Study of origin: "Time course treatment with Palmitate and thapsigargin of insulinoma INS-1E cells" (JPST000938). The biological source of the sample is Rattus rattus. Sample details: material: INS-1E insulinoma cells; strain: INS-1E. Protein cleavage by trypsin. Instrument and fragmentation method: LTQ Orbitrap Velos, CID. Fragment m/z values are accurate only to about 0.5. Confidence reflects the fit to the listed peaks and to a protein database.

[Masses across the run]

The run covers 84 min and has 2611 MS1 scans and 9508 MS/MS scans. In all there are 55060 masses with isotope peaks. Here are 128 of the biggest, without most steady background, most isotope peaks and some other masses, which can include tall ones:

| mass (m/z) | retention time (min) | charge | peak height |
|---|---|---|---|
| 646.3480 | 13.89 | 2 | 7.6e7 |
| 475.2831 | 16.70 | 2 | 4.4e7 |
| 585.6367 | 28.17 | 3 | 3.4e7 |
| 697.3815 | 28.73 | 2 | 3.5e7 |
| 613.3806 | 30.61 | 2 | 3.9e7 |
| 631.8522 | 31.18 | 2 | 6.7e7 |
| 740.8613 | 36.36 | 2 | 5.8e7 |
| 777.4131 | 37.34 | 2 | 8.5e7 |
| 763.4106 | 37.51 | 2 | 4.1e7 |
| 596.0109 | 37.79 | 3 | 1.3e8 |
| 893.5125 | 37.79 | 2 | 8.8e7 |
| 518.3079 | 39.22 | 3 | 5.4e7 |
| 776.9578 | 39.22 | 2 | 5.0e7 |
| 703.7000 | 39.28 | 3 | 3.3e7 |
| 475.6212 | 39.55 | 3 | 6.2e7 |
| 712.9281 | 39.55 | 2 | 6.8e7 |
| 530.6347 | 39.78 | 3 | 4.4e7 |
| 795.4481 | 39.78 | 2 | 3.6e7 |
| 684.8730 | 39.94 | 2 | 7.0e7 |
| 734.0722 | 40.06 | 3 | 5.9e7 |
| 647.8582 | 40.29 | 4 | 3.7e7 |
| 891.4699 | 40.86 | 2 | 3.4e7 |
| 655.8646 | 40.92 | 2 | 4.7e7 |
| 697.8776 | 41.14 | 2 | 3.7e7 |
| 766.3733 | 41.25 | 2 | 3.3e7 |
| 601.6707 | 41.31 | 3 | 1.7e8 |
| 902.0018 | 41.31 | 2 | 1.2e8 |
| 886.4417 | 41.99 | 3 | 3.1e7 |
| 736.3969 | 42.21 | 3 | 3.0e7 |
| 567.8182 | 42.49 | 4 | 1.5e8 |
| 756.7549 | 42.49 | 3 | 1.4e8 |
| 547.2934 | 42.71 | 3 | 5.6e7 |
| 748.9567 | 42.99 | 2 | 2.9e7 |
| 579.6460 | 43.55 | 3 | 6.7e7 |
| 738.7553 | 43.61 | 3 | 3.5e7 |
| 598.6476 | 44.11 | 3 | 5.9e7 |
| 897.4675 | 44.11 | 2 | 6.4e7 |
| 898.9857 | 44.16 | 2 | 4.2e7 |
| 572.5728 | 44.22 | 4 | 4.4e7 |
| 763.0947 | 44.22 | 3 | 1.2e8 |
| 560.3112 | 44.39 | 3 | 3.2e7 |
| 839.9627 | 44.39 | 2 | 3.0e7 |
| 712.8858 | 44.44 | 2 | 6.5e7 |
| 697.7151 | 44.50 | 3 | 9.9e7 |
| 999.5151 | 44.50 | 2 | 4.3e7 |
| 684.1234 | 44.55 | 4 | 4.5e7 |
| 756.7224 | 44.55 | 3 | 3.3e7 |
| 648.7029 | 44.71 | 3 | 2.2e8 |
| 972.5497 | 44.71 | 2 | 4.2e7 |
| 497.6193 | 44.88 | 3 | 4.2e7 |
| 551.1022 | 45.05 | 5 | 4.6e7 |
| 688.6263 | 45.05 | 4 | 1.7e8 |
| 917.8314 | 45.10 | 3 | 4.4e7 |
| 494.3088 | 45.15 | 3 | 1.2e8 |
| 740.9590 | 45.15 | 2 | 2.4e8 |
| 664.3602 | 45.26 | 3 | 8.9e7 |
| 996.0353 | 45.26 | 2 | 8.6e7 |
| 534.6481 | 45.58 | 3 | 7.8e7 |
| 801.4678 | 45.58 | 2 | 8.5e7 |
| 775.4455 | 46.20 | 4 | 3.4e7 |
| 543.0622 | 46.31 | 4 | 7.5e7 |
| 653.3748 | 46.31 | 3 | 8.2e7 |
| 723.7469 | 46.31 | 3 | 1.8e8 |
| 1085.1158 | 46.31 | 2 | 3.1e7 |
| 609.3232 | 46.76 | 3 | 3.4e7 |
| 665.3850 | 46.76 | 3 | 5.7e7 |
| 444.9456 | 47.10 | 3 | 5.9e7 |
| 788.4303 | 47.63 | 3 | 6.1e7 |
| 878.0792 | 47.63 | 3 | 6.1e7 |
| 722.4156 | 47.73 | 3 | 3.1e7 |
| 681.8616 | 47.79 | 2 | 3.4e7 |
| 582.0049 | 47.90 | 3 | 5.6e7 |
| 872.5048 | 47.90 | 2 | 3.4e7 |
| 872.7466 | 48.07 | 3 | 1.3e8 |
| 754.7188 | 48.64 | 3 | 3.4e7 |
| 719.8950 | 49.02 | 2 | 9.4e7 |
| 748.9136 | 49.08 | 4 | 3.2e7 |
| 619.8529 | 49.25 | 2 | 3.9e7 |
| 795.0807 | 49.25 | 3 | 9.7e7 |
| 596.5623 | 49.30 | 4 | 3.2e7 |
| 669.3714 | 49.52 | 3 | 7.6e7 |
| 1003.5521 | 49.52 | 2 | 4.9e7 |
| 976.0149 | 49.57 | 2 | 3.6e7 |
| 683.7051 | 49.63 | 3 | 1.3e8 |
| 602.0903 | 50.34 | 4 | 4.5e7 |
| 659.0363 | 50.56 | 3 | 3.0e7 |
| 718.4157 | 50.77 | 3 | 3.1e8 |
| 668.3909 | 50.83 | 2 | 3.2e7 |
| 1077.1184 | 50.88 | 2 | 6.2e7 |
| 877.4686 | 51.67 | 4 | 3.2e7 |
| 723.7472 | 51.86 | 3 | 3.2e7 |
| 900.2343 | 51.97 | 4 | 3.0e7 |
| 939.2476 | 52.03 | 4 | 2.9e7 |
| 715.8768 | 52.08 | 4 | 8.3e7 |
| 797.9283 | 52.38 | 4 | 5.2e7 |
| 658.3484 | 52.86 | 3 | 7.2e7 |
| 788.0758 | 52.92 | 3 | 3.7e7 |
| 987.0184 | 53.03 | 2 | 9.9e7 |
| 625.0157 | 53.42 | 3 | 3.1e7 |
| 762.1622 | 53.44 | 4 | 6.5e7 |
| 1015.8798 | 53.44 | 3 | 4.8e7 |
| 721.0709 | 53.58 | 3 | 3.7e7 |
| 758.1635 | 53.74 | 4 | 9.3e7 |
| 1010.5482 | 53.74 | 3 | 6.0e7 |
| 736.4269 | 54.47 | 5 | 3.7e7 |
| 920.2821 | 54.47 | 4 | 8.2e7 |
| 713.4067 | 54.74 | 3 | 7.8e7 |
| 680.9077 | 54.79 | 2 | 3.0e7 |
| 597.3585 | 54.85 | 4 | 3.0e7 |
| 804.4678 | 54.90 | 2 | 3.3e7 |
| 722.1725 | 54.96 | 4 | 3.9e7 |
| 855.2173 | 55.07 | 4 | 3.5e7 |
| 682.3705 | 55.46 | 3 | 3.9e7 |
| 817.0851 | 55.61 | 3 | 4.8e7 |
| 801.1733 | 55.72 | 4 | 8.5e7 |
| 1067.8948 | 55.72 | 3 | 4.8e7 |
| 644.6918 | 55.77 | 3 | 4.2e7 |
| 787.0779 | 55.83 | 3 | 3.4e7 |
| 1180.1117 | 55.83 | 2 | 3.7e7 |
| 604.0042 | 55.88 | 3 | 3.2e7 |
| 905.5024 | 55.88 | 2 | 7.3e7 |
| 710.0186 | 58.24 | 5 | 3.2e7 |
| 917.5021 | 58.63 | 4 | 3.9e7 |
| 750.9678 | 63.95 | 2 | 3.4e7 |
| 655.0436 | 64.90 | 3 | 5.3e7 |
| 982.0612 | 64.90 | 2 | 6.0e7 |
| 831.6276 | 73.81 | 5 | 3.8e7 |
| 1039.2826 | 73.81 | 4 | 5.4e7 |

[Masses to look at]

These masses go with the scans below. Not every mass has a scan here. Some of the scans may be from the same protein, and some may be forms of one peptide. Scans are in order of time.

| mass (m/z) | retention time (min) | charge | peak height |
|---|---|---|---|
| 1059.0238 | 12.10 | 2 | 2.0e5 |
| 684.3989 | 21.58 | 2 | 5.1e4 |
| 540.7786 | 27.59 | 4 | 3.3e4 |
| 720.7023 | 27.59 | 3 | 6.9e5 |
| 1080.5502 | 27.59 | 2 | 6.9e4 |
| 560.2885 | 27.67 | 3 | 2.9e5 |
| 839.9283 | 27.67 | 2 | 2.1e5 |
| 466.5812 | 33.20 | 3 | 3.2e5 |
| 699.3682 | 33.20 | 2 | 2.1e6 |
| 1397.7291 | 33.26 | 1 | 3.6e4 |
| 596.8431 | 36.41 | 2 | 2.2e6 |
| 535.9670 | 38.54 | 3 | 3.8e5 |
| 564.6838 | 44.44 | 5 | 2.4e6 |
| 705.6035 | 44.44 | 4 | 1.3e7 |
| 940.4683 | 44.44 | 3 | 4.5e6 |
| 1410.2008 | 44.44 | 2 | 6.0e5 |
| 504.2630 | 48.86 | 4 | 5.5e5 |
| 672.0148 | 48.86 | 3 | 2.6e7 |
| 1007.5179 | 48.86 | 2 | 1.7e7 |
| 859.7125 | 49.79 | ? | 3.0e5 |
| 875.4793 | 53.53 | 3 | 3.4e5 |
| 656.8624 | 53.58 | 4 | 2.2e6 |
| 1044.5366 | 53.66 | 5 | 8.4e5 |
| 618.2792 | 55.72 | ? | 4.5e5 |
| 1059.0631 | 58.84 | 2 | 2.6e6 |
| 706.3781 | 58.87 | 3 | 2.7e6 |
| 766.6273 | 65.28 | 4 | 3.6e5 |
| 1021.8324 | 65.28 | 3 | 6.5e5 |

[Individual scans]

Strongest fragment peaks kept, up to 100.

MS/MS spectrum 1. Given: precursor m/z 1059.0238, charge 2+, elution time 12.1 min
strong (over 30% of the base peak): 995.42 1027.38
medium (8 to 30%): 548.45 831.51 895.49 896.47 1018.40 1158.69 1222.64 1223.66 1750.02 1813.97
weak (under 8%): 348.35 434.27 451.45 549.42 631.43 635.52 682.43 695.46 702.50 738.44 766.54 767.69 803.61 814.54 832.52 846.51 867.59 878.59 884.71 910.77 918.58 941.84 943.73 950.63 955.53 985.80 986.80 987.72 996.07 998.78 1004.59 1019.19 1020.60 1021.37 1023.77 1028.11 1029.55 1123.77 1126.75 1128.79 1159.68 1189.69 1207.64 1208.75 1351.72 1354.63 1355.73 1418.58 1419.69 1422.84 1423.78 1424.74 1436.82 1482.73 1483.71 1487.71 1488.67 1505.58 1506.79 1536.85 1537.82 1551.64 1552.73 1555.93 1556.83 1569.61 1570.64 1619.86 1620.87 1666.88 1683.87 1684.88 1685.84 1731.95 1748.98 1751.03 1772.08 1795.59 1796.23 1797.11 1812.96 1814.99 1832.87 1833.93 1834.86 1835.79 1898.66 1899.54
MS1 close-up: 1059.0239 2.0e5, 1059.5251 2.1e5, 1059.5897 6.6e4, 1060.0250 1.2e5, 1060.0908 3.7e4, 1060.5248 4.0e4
Match: [iTRAQ8plex]-EM[Oxidation]NAEPSQM[Oxidation]QSPK[iTRAQ8plex]
Match confidence: very likely
Also possible: n/a
From: Partitioning defective 3 homolog (Pard3, Q9Z340, Rattus norvegicus)
Peaks accounted for: 434.27 b1, 451.45 y1, 548.45 y2, 549.42 y2 iso1, 695.46 b3, 766.54 b4, 767.69 b4 iso1, 878.59 b5-NH3, 895.49 b5, 896.47 b5 iso1, 1020.60 y6-H2O, 1207.64 b8, 1208.75 b8 iso1, 1222.64 y8, 1223.66 y8 iso1, 1354.63 b9, 1355.73 b9 iso1, 1482.73 b10, 1551.64 b11-H2O, 1552.73 b11-NH3, 1569.61 b11

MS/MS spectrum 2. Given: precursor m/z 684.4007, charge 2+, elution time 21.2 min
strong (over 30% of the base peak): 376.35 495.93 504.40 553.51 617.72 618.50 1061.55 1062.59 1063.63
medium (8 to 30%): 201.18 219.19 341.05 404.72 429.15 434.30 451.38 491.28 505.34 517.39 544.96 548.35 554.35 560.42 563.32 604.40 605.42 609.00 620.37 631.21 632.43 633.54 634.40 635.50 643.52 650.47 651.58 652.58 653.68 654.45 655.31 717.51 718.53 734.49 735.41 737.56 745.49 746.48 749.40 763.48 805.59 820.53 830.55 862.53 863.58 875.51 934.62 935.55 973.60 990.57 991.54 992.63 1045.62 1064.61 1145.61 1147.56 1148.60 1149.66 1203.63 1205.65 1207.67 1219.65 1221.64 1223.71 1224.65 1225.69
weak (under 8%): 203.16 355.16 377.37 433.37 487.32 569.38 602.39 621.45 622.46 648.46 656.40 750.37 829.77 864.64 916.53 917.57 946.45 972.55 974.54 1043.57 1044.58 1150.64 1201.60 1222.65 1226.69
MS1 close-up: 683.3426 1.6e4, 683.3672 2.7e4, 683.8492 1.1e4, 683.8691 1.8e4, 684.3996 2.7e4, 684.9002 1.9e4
Match: [iTRAQ8plex]-EESLGPK[iTRAQ8plex]
Match confidence: very likely
Also possible: n/a
From: Ribosomal RNA-processing protein 42 (Exosc7, A0A8I5ZNY7, Rattus norvegicus)
Peaks accounted for: 433.37 y1-H2O, 434.30 b1, 451.38 y1, 548.35 y2, 563.32 b2, 605.42 y3, 622.46 a3, 632.43 b3-H2O, 633.54 b3-H2O iso1, 650.47 b3, 718.53 y4, 745.49 b4-H2O, 763.48 b4, 805.59 y5, 820.53 b5, 916.53 y6-H2O, 934.62 y6, 935.55 y6 iso1

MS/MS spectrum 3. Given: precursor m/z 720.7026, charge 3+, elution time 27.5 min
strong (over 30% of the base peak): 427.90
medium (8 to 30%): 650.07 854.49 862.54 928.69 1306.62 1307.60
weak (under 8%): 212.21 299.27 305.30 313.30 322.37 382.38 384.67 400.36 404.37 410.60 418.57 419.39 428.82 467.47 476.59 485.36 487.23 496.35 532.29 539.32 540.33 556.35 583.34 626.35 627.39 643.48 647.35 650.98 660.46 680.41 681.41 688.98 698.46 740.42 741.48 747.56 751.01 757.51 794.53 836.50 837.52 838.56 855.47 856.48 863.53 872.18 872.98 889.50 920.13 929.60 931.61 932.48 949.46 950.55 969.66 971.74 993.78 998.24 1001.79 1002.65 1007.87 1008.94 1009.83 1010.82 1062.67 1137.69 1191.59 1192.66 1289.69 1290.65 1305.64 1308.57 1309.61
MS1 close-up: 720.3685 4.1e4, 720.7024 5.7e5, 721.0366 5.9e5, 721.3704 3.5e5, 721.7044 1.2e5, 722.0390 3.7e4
Match: [iTRAQ8plex]-LNQSDSIEDPNSPAGRR
Match confidence: near certain
Also possible: n/a
From: Protein Hook homolog 3 (Hook3, A0A8I5ZWS4, Rattus norvegicus)
Peaks accounted for: 322.37 y6^2, 427.90 y8^2, 485.36 y9^2, 532.29 b2, 539.32 y5-NH3, 540.33 y5-NH3 iso1, 556.35 y5, 626.35 y6-NH3, 627.39 y6-NH3 iso1, 650.07 y12^2, 660.46 b3, 698.46 y13-H2O^2, 740.42 y7-NH3, 741.48 y7-NH3 iso1, 837.52 y8-NH3, 838.56 y8-NH3 iso1, 854.49 y8, 855.47 y8 iso1, 862.54 b5, 863.53 b5 iso1, 872.18 y16^2, 1191.59 b8, 1192.66 b8 iso1, 1289.69 b9-NH3, 1290.65 b9-NH3 iso1, 1306.62 b9, 1307.60 b9 iso1

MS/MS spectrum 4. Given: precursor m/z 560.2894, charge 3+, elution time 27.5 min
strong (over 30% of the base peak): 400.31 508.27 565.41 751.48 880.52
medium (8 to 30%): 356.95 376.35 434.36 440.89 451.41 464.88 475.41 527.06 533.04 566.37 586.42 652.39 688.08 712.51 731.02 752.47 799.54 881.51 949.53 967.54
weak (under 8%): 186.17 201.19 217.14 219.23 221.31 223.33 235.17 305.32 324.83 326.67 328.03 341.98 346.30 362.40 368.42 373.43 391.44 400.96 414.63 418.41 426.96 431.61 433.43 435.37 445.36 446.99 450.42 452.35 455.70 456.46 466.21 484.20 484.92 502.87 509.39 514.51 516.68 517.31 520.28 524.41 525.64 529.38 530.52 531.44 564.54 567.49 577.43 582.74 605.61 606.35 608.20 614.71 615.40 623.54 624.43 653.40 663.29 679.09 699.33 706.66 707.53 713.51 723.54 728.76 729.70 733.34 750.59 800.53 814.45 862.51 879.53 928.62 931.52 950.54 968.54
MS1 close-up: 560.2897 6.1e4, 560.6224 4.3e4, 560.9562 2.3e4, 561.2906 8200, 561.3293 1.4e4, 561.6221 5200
Match: [iTRAQ8plex]-EW[Dioxidation]VESM[Oxidation]GGK[iTRAQ8plex]
Match confidence: very likely
Also possible: n/a
From: Hsc70-interacting protein (St13, P50503, Rattus norvegicus)
Peaks accounted for: 356.95 y4^2, 376.35 b3^2, 400.31 y5^2, 434.36 b1, 435.37 b1 iso1, 440.89 b4^2, 451.41 y1, 452.35 y1 iso1, 464.88 y6^2, 475.41 b5-H2O^2, 508.27 y2, 509.39 y2 iso1, 565.41 y3, 566.37 y3 iso1, 586.42 b7^2, 652.39 b2, 653.40 b2 iso1, 712.51 y4, 713.51 y4 iso1, 751.48 b3, 752.47 b3 iso1, 799.54 y5, 800.53 y5 iso1, 880.52 b4, 881.51 b4 iso1, 928.62 y6, 949.53 b5-H2O, 950.54 b5-H2O iso1, 967.54 b5, 968.54 b5 iso1

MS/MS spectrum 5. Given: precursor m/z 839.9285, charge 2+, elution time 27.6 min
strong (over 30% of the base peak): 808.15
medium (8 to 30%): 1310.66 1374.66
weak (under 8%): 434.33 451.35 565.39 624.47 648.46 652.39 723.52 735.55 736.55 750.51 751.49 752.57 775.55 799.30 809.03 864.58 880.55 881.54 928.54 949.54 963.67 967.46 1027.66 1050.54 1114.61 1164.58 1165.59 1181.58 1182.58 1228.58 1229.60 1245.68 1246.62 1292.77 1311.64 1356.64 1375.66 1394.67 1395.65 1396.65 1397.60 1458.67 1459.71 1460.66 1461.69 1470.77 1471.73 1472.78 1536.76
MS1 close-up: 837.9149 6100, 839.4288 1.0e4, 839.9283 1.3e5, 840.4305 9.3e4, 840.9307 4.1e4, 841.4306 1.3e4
The same neutral mass as scan 4, in a different charge state and at about the same time. Recurring here: scan 4's b2, b3, b4, y1, y3 and y6.
Match: [iTRAQ8plex]-EW[Dioxidation]VESM[Oxidation]GGK[iTRAQ8plex]
Match confidence: very likely
Also possible: n/a
From: Hsc70-interacting protein (St13, P50503, Rattus norvegicus)
Peaks accounted for: 451.35 y1, 565.39 y3, 652.39 b2, 751.49 b3, 752.57 b3 iso1, 880.55 b4, 881.54 b4 iso1, 928.54 y6, 1114.61 b6, 1228.58 b8, 1229.60 b8 iso1

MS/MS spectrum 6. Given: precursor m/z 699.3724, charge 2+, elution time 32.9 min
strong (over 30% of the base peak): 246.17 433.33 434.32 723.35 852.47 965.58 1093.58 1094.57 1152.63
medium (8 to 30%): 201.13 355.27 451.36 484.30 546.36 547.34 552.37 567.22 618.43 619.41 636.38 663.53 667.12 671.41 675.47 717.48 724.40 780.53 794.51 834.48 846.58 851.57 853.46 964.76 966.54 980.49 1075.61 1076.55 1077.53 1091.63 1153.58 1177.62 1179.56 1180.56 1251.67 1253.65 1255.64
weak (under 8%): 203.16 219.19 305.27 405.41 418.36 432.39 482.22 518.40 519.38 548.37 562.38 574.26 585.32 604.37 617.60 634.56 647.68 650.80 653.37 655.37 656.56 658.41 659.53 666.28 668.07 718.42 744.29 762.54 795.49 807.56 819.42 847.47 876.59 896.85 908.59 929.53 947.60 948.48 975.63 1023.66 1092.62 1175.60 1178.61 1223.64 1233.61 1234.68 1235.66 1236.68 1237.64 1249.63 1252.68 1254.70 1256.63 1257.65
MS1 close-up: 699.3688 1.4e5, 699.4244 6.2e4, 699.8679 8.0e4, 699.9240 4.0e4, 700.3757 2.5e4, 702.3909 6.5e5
Match: [iTRAQ8plex]-QLESGGFEAR
Match confidence: near certain
Also possible: n/a
From: Exocyst complex component 8 (Exoc8, O54924, Rattus norvegicus)
Peaks accounted for: 246.17 y2, 405.41 a1, 433.33 b1, 518.40 a2, 546.36 b2, 562.38 y5-NH3, 636.38 y6, 658.41 b3-NH3, 675.47 b3, 723.35 y7, 724.40 y7 iso1, 762.54 b4, 819.42 b5, 852.47 y8, 853.46 y8 iso1, 876.59 b6, 947.60 y9-H2O, 965.58 y9, 966.54 y9 iso1, 1023.66 b7, 1152.63 b8, 1153.58 b8 iso1, 1223.64 b9

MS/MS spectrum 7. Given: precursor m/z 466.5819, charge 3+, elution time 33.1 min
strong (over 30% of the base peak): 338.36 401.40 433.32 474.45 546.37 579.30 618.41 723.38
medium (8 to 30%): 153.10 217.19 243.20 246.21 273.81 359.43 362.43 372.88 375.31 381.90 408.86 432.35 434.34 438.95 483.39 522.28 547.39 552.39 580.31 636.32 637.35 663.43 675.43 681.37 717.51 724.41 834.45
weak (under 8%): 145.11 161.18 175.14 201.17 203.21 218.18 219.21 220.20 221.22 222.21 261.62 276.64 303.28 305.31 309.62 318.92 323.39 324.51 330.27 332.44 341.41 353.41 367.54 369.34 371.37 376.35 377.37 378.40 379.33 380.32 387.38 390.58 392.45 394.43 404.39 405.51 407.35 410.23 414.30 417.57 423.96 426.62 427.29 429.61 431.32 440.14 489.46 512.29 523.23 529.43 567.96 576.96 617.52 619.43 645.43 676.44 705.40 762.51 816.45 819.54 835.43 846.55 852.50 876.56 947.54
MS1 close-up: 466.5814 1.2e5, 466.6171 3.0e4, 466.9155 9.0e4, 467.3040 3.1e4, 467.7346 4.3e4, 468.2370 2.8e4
Same neutral mass as scan 6, at another charge and at about the same time. The peaks in common include that scan's b3, b4, b5, b6, y2, y6, y7 and y8.
Match: [iTRAQ8plex]-QLESGGFEAR
Match confidence: near certain
Also possible: n/a
From: Exocyst complex component 8 (Exoc8, O54924, Rattus norvegicus)
Peaks accounted for: 175.14 y1, 217.19 b1^2, 246.21 y2, 338.36 b3^2, 362.43 y7^2, 375.31 y3, 376.35 y3 iso1, 381.90 b4^2, 401.40 b5-H2O^2, 433.32 b1, 434.34 b1 iso1, 438.95 b6^2, 474.45 y9-H2O^2, 483.39 y9^2, 522.28 y4, 523.23 y4 iso1, 546.37 b2, 579.30 y5, 580.31 y5 iso1, 636.32 y6, 637.35 y6 iso1, 675.43 b3, 676.44 b3 iso1, 723.38 y7, 724.41 y7 iso1, 762.51 b4, 819.54 b5, 834.45 y8-H2O, 852.50 y8, 876.56 b6

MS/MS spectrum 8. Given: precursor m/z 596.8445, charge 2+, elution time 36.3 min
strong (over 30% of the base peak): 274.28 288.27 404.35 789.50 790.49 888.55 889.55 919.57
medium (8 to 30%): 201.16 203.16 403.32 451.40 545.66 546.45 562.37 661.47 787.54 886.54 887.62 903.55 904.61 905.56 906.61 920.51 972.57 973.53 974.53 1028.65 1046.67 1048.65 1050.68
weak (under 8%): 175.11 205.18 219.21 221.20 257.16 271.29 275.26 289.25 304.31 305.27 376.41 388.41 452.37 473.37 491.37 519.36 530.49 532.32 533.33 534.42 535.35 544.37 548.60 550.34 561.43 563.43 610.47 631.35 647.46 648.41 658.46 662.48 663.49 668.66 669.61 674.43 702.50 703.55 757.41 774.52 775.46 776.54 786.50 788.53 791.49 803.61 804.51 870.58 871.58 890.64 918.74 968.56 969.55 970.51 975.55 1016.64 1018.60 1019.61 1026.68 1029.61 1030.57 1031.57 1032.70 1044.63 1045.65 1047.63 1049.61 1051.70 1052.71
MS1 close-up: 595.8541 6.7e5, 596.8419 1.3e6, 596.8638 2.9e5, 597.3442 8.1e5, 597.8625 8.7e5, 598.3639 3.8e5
Match: [iTRAQ8plex]-VSAVEEVR
Match confidence: near certain
Also possible: n/a
From: Nondiscriminating glutamyl-tRNA synthetase EARS2, mitochondrial (Ears2, M0RAI4, Rattus norvegicus)
Peaks accounted for: 175.11 y1, 274.28 y2, 376.41 a1, 403.32 y3, 404.35 b1, 473.37 b2-H2O, 491.37 b2, 532.32 y4, 544.37 b3-H2O, 562.37 b3, 563.43 b3 iso1, 631.35 y5, 661.47 b4, 662.48 b4 iso1, 702.50 y6, 703.55 y6 iso1, 789.50 y7, 919.57 b6, 920.51 b6 iso1, 1018.60 b7, 1019.61 b7 iso1

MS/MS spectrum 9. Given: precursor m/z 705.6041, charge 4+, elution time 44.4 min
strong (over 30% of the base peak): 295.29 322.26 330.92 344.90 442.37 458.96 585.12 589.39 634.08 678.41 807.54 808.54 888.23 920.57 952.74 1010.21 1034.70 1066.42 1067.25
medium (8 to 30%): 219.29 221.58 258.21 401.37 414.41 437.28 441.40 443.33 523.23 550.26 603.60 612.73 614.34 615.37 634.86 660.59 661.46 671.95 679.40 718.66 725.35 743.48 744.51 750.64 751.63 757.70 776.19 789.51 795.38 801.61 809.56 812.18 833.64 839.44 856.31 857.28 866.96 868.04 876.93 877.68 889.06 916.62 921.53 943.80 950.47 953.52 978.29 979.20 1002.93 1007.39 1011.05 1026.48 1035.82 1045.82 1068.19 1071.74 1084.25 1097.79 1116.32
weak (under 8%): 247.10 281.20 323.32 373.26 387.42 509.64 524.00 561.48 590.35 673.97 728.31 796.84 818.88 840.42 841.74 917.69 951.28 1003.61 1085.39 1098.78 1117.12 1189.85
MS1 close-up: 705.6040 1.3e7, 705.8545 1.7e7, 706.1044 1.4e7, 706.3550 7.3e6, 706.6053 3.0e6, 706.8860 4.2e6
Match: [iTRAQ8plex]-HFVLDEC[Carbamidomethyl]DK[iTRAQ8plex]M[Oxidation]LEQLDM[Oxidation]R
Match confidence: near certain
Also possible: n/a
From: ATP-dependent RNA helicase DDX39A (Ddx39a, Q5U216, Rattus norvegicus)
Peaks accounted for: 219.29 y3^2, 295.29 b2^2, 322.26 y2, 344.90 b3^2, 401.37 b4^2, 414.41 a1, 437.28 y3, 442.37 b1, 443.33 b1 iso1, 458.96 b5^2, 550.26 y4, 561.48 a2, 585.12 b9^3, 589.39 b2, 590.35 b2 iso1, 603.60 b7^2, 634.08 b10^3, 678.41 y5, 679.40 y5 iso1, 750.64 y9^2, 801.61 b4, 807.54 y6, 808.54 y6 iso1, 868.04 b9-H2O^2, 888.23 y11^2, 916.62 b5, 917.69 b5 iso1, 920.57 y7, 921.53 y7 iso1, 950.47 b10^2, 952.74 y12^2, 1007.39 b11^2, 1010.21 y13^2, 1066.42 y14^2, 1071.74 b12^2, 1116.32 y15^2, 1189.85 y16^2

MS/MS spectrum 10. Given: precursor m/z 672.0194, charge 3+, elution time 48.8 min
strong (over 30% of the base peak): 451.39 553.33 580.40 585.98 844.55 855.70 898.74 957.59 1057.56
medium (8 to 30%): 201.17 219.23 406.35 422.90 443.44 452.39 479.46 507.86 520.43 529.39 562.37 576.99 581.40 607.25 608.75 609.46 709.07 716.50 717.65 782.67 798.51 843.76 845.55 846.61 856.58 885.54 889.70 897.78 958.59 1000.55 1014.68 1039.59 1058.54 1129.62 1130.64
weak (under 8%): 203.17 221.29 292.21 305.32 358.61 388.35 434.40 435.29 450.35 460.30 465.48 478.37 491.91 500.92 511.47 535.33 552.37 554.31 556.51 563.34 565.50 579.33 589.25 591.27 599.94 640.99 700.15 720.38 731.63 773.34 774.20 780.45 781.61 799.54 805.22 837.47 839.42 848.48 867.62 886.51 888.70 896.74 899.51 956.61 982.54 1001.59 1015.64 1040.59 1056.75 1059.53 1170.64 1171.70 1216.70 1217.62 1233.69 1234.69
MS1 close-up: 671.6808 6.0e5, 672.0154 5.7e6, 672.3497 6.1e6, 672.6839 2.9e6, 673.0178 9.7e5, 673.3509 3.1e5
Match: [iTRAQ8plex]-TFYQIGDSW[Dioxidation]EK[iTRAQ8plex]
Match confidence: very likely
Also possible: n/a
From: Fibronectin (Fn1, P04937, Rattus norvegicus)
Peaks accounted for: 406.35 b1, 422.90 b4^2, 443.44 y4^2, 451.39 y1, 452.39 y1 iso1, 479.46 b5^2, 500.92 y5^2, 507.86 b6^2, 520.43 y6-H2O^2, 529.39 y6^2, 535.33 b2-H2O, 553.33 b2, 554.31 b2 iso1, 562.37 y2-H2O, 576.99 y7-H2O^2, 580.40 y2, 581.40 y2 iso1, 585.98 y7^2, 608.75 b8^2, 709.07 b9-H2O^2, 716.50 b3, 717.65 b3 iso1, 780.45 y3-H2O, 782.67 b10^2, 798.51 y3, 799.54 y3 iso1, 844.55 b4, 845.55 b4 iso1, 885.54 y4, 886.51 y4 iso1, 957.59 b5, 958.59 b5 iso1, 982.54 y5-H2O, 1000.55 y5, 1001.59 y5 iso1, 1014.68 b6, 1015.64 b6 iso1, 1039.59 y6-H2O, 1057.56 y6, 1058.54 y6 iso1, 1129.62 b7, 1130.64 b7 iso1, 1170.64 y7, 1171.70 y7 iso1, 1216.70 b8, 1217.62 b8 iso1

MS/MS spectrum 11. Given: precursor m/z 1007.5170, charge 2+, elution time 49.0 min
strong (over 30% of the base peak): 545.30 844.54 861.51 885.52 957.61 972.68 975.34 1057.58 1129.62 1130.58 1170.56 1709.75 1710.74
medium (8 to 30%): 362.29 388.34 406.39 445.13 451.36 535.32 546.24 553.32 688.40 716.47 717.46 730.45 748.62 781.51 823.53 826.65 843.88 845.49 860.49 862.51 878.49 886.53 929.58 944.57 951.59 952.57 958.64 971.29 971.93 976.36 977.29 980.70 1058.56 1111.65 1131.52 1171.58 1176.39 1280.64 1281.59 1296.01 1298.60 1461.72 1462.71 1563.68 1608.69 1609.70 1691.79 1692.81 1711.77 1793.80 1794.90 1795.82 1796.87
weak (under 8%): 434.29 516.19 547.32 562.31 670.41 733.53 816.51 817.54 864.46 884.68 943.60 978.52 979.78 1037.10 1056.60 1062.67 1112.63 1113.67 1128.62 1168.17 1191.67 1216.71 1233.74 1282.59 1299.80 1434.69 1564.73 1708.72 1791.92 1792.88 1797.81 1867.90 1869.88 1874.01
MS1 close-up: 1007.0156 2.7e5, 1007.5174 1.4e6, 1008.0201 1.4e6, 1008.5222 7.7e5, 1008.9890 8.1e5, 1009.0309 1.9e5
Same neutral mass as scan 10, at another charge and at about the same time. Shared peaks include that scan's b4, b5, b7, b8, y1, y4, y6 and y7.
Match: [iTRAQ8plex]-TFYQIGDSW[Dioxidation]EK[iTRAQ8plex]
Match confidence: very likely
Also possible: n/a
From: Fibronectin (Fn1, P04937, Rattus norvegicus)
Peaks accounted for: 406.39 b1, 434.29 y1-NH3, 451.36 y1, 535.32 b2-H2O, 553.32 b2, 562.31 y2-H2O, 688.40 a3, 716.47 b3, 717.46 b3 iso1, 781.51 y3-NH3, 816.51 a4, 844.54 b4, 845.49 b4 iso1, 885.52 y4, 886.53 y4 iso1, 929.58 a5, 957.61 b5, 958.64 b5 iso1, 1057.58 y6, 1058.56 y6 iso1, 1111.65 b7-H2O, 1129.62 b7, 1130.58 b7 iso1, 1170.56 y7, 1171.58 y7 iso1, 1216.71 b8, 1298.60 y8, 1434.69 b9, 1461.72 y9, 1462.71 y9 iso1, 1563.68 b10, 1564.73 b10 iso1, 1608.69 y10, 1609.70 y10 iso1

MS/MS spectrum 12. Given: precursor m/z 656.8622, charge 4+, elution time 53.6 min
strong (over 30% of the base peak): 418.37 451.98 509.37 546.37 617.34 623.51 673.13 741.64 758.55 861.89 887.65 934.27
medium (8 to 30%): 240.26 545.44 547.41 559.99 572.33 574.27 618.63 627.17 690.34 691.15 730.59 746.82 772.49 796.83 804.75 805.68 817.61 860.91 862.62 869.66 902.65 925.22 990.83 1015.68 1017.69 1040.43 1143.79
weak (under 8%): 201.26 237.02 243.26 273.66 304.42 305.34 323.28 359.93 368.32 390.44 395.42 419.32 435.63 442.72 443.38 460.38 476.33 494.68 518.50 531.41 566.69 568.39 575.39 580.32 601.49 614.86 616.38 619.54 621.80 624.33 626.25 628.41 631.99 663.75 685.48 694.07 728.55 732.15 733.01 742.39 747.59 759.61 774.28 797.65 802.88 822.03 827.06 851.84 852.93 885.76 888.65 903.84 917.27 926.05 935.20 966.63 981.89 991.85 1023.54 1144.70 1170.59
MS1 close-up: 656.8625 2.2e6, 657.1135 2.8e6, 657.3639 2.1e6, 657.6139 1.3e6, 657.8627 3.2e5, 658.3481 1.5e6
Match: [iTRAQ8plex]-LQVLEQQHVIDDLSLERER
Match confidence: near certain
Also possible: n/a
From: Janus kinase and microtubule-interacting protein 1 (Jakmip1, Q3SWS9, Rattus norvegicus)
Peaks accounted for: 390.44 a1, 418.37 b1, 419.32 b1 iso1, 451.98 y7^2, 460.38 y3, 509.37 y8^2, 518.50 a2, 546.37 b2, 547.41 b2 iso1, 572.33 y4-NH3, 623.51 y10^2, 673.13 y11^2, 690.34 b9^2, 730.59 a4 or y18-H2O^3, 741.64 y12^2, 746.82 b10^2, 758.55 b4, 759.61 b4 iso1, 772.49 y6-NH3, 804.75 b11^2, 817.61 b18^3, 861.89 b12^2, 869.66 y14^2 or b5-H2O, 887.65 b5, 888.65 b5 iso1, 902.65 y7, 903.84 y7 iso1, 925.22 y15-H2O^2, 934.27 y15^2, 990.83 y16^2, 1015.68 b6, 1017.69 y8, 1040.43 y17^2, 1143.79 b7, 1144.70 b7 iso1

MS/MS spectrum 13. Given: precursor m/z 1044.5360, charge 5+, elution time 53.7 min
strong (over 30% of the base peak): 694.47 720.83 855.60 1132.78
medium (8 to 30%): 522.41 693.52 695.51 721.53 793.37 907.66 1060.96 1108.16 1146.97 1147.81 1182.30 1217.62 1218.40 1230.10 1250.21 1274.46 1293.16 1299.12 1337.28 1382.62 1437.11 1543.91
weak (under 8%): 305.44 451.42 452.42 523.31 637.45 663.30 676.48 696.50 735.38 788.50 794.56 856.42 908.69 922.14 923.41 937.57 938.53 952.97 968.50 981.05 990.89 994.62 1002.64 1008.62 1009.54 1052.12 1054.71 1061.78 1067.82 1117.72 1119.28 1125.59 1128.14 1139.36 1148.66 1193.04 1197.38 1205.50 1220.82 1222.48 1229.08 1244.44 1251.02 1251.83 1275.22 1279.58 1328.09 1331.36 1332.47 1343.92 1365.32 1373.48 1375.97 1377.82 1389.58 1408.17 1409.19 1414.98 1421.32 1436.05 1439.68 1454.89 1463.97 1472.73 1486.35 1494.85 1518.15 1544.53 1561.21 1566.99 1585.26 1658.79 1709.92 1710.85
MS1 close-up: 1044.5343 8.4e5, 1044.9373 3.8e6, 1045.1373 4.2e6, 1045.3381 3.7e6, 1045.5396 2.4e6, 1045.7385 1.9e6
Match: unassigned

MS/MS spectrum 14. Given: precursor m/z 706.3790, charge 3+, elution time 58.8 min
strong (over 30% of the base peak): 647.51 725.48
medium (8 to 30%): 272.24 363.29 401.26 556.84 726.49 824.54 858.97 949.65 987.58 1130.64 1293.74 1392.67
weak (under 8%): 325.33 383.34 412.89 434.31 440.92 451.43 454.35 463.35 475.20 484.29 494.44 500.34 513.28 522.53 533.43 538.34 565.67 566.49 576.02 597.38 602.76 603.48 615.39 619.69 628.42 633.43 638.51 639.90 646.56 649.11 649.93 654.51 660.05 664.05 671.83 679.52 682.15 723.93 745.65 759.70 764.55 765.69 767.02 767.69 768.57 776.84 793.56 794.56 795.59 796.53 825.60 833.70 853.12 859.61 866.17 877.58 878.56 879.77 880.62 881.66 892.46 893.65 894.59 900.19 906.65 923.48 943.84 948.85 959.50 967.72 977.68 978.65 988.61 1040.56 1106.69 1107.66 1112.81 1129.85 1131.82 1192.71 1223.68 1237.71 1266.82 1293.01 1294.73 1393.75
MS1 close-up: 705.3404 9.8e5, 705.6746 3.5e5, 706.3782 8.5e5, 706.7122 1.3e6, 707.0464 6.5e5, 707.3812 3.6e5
Match: [iTRAQ8plex]-EYGLLSYYVPQVEPR
Match confidence: near certain
Also possible: n/a
From: Small ribosomal subunit protein mS40 (Mrps18b, F6Q5K7, Rattus norvegicus)
Peaks accounted for: 272.24 y2, 363.29 y6^2, 401.26 y3, 412.89 y7^2, 434.31 b1, 494.44 y8^2, 500.34 y4, 556.84 b7-H2O^2, 576.02 y9^2, 628.42 y5, 647.51 b8^2, 654.51 b3, 725.48 y6, 726.49 y6 iso1, 745.65 b10^2, 824.54 y7, 825.60 y7 iso1, 858.97 b12^2, 880.62 b5, 881.66 b5 iso1, 949.65 b6-H2O, 967.72 b6, 987.58 y8, 988.61 y8 iso1, 1130.64 b7, 1131.82 b7 iso1, 1237.71 y10, 1293.74 b8, 1294.73 b8 iso1, 1392.67 b9, 1393.75 b9 iso1

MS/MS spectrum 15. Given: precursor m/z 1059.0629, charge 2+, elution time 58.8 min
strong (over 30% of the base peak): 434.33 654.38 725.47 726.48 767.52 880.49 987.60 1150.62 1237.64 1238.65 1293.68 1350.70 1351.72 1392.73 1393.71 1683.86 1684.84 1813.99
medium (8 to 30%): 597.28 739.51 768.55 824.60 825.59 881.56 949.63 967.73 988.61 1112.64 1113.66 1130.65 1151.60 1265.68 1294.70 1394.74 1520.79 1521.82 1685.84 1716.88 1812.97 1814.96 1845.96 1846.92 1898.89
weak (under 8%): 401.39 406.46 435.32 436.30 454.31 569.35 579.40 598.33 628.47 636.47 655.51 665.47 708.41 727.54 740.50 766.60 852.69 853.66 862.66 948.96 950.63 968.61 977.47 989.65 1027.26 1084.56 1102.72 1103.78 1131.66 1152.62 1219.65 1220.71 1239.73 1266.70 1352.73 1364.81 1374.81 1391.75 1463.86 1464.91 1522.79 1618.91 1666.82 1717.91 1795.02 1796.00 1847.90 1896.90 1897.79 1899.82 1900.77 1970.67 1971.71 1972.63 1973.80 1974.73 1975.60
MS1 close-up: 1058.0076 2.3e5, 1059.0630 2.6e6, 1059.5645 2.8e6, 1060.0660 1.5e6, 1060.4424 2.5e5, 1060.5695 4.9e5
The same neutral mass as scan 14, in a different charge state and at about the same time. Recurring here: that scan's b7, b8, b9, y5, y6, y7, y8 and y10.
Match: [iTRAQ8plex]-EYGLLSYYVPQVEPR
Match confidence: near certain
Also possible: n/a
From: Small ribosomal subunit protein mS40 (Mrps18b, F6Q5K7, Rattus norvegicus)
Peaks accounted for: 434.33 b1, 435.32 b1 iso1, 569.35 a2, 579.40 b2-H2O, 597.28 b2, 598.33 b2 iso1, 628.47 y5, 636.47 b3-H2O, 654.38 b3, 655.51 b3 iso1, 708.41 y6-NH3, 725.47 y6, 726.48 y6 iso1, 739.51 a4, 767.52 b4, 768.55 b4 iso1, 824.60 y7, 825.59 y7 iso1, 862.66 b5-H2O, 880.49 b5, 881.56 b5 iso1, 949.63 b6-H2O, 950.63 b6-H2O iso1, 967.73 b6, 968.61 b6 iso1, 987.60 y8, 988.61 y8 iso1, 1102.72 a7, 1112.64 b7-H2O, 1113.66 b7-H2O iso1, 1130.65 b7, 1131.66 b7 iso1, 1150.62 y9, 1151.60 y9 iso1, 1219.65 y10-H2O, 1237.64 y10, 1238.65 y10 iso1, 1265.68 a8, 1293.68 b8, 1294.70 b8 iso1, 1350.70 y11, 1351.72 y11 iso1, 1364.81 a9, 1374.81 b9-H2O, 1392.73 b9, 1393.71 b9 iso1, 1463.86 y12, 1464.91 y12 iso1, 1520.79 y13, 1521.82 y13 iso1, 1666.82 y14-NH3, 1683.86 y14, 1684.84 y14 iso1, 1716.88 b12, 1717.91 b12 iso1, 1845.96 b13, 1846.92 b13 iso1

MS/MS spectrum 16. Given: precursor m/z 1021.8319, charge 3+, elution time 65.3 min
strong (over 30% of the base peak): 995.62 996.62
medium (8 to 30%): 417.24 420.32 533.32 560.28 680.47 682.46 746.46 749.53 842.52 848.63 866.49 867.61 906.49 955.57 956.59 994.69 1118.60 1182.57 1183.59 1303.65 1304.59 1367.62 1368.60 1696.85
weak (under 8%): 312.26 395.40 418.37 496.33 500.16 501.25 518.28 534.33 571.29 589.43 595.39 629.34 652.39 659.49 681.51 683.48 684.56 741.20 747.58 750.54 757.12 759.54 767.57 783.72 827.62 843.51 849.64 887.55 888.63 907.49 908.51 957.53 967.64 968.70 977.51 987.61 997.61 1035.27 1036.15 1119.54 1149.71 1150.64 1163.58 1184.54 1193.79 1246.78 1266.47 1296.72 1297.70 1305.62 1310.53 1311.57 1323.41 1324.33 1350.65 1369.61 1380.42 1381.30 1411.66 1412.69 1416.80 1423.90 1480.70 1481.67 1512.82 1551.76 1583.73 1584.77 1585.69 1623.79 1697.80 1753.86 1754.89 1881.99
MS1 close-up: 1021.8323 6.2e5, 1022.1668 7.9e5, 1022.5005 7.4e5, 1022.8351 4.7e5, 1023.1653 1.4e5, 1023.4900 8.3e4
Match: [iTRAQ8plex]-DIFSVEPGFDTALGQYLC[Carbamidomethyl]SVTM[Oxidation]HR
Match confidence: near certain
Also possible: n/a
From: Nuclear pore membrane glycoprotein 210 (Nup210, P11654, Rattus norvegicus)
Peaks accounted for: 312.26 y2, 420.32 b1, 533.32 b2, 534.33 b2 iso1, 560.28 y4, 652.39 a3, 659.49 y5, 680.47 b3, 681.51 b3 iso1, 746.46 y6, 747.58 y6 iso1, 749.53 b4-H2O, 750.54 b4-H2O iso1, 848.63 b5-H2O or b13^2, 866.49 b5, 867.61 b5 iso1, 906.49 y7, 907.49 y7 iso1, 995.62 b6, 996.62 b6 iso1, 1149.71 b8, 1182.57 y9, 1183.59 y9 iso1, 1296.72 b9, 1297.70 b9 iso1, 1310.53 y10, 1311.57 y10 iso1, 1350.65 y11-NH3, 1367.62 y11, 1368.60 y11 iso1, 1411.66 b10, 1412.69 b10 iso1, 1480.70 y12, 1481.67 y12 iso1, 1512.82 b11, 1551.76 y13, 1583.73 b12, 1584.77 b12 iso1, 1696.85 b13, 1697.80 b13 iso1, 1753.86 b14, 1881.99 b15

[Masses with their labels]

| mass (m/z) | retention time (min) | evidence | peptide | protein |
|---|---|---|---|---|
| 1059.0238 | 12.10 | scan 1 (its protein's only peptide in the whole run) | [iTRAQ8plex]-EM[Oxidation]NAEPSQM[Oxidation]QSPK[iTRAQ8plex] | Pard3 (rests on one peptide) |
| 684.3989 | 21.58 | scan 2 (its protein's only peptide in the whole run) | [iTRAQ8plex]-EESLGPK[iTRAQ8plex] | Exosc7 (rests on one peptide) |
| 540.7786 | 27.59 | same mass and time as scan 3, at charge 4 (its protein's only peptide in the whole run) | [iTRAQ8plex]-LNQSDSIEDPNSPAGRR | Hook3 (rests on one peptide) |
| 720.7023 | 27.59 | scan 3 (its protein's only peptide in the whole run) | [iTRAQ8plex]-LNQSDSIEDPNSPAGRR | Hook3 (rests on one peptide) |
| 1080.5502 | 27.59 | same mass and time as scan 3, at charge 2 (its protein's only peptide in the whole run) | [iTRAQ8plex]-LNQSDSIEDPNSPAGRR | Hook3 (rests on one peptide) |
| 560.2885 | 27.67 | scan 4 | [iTRAQ8plex]-EW[Dioxidation]VESM[Oxidation]GGK[iTRAQ8plex] | St13 |
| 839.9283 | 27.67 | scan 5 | [iTRAQ8plex]-EW[Dioxidation]VESM[Oxidation]GGK[iTRAQ8plex] | St13 |
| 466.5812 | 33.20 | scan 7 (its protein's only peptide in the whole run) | [iTRAQ8plex]-QLESGGFEAR | Exoc8 (rests on one peptide) |
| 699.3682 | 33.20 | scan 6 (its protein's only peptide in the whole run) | [iTRAQ8plex]-QLESGGFEAR | Exoc8 (rests on one peptide) |
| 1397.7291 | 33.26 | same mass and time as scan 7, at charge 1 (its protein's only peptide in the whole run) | [iTRAQ8plex]-QLESGGFEAR | Exoc8 (rests on one peptide) |
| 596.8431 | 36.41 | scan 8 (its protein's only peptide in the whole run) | [iTRAQ8plex]-VSAVEEVR | Ears2 (rests on one peptide) |
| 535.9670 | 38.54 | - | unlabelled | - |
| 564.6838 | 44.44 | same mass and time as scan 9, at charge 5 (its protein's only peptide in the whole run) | [iTRAQ8plex]-HFVLDEC[Carbamidomethyl]DK[iTRAQ8plex]M[Oxidation]LEQLDM[Oxidation]R | Ddx39a (rests on one peptide) |
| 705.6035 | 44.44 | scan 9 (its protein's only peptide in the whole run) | [iTRAQ8plex]-HFVLDEC[Carbamidomethyl]DK[iTRAQ8plex]M[Oxidation]LEQLDM[Oxidation]R | Ddx39a (rests on one peptide) |
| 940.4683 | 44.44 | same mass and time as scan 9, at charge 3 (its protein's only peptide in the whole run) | [iTRAQ8plex]-HFVLDEC[Carbamidomethyl]DK[iTRAQ8plex]M[Oxidation]LEQLDM[Oxidation]R | Ddx39a (rests on one peptide) |
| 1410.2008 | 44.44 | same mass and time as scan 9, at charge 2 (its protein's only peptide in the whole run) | [iTRAQ8plex]-HFVLDEC[Carbamidomethyl]DK[iTRAQ8plex]M[Oxidation]LEQLDM[Oxidation]R | Ddx39a (rests on one peptide) |
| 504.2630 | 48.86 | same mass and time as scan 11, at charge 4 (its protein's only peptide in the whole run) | [iTRAQ8plex]-TFYQIGDSW[Dioxidation]EK[iTRAQ8plex] | Fn1 (rests on one peptide) |
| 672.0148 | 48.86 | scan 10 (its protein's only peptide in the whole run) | [iTRAQ8plex]-TFYQIGDSW[Dioxidation]EK[iTRAQ8plex] | Fn1 (rests on one peptide) |
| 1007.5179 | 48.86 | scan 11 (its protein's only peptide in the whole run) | [iTRAQ8plex]-TFYQIGDSW[Dioxidation]EK[iTRAQ8plex] | Fn1 (rests on one peptide) |
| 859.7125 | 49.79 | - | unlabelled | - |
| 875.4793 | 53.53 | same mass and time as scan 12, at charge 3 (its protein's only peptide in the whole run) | [iTRAQ8plex]-LQVLEQQHVIDDLSLERER | Jakmip1 (rests on one peptide) |
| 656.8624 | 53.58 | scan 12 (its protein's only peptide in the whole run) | [iTRAQ8plex]-LQVLEQQHVIDDLSLERER | Jakmip1 (rests on one peptide) |
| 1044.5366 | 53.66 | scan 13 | unlabelled | - |
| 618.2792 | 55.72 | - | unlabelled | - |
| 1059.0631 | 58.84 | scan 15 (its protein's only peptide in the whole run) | [iTRAQ8plex]-EYGLLSYYVPQVEPR | Mrps18b (rests on one peptide) |
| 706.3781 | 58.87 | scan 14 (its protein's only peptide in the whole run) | [iTRAQ8plex]-EYGLLSYYVPQVEPR | Mrps18b (rests on one peptide) |
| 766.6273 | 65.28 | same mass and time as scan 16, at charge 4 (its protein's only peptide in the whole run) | [iTRAQ8plex]-DIFSVEPGFDTALGQYLC[Carbamidomethyl]SVTM[Oxidation]HR | Nup210 (rests on one peptide) |
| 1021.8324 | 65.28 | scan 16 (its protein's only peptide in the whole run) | [iTRAQ8plex]-DIFSVEPGFDTALGQYLC[Carbamidomethyl]SVTM[Oxidation]HR | Nup210 (rests on one peptide) |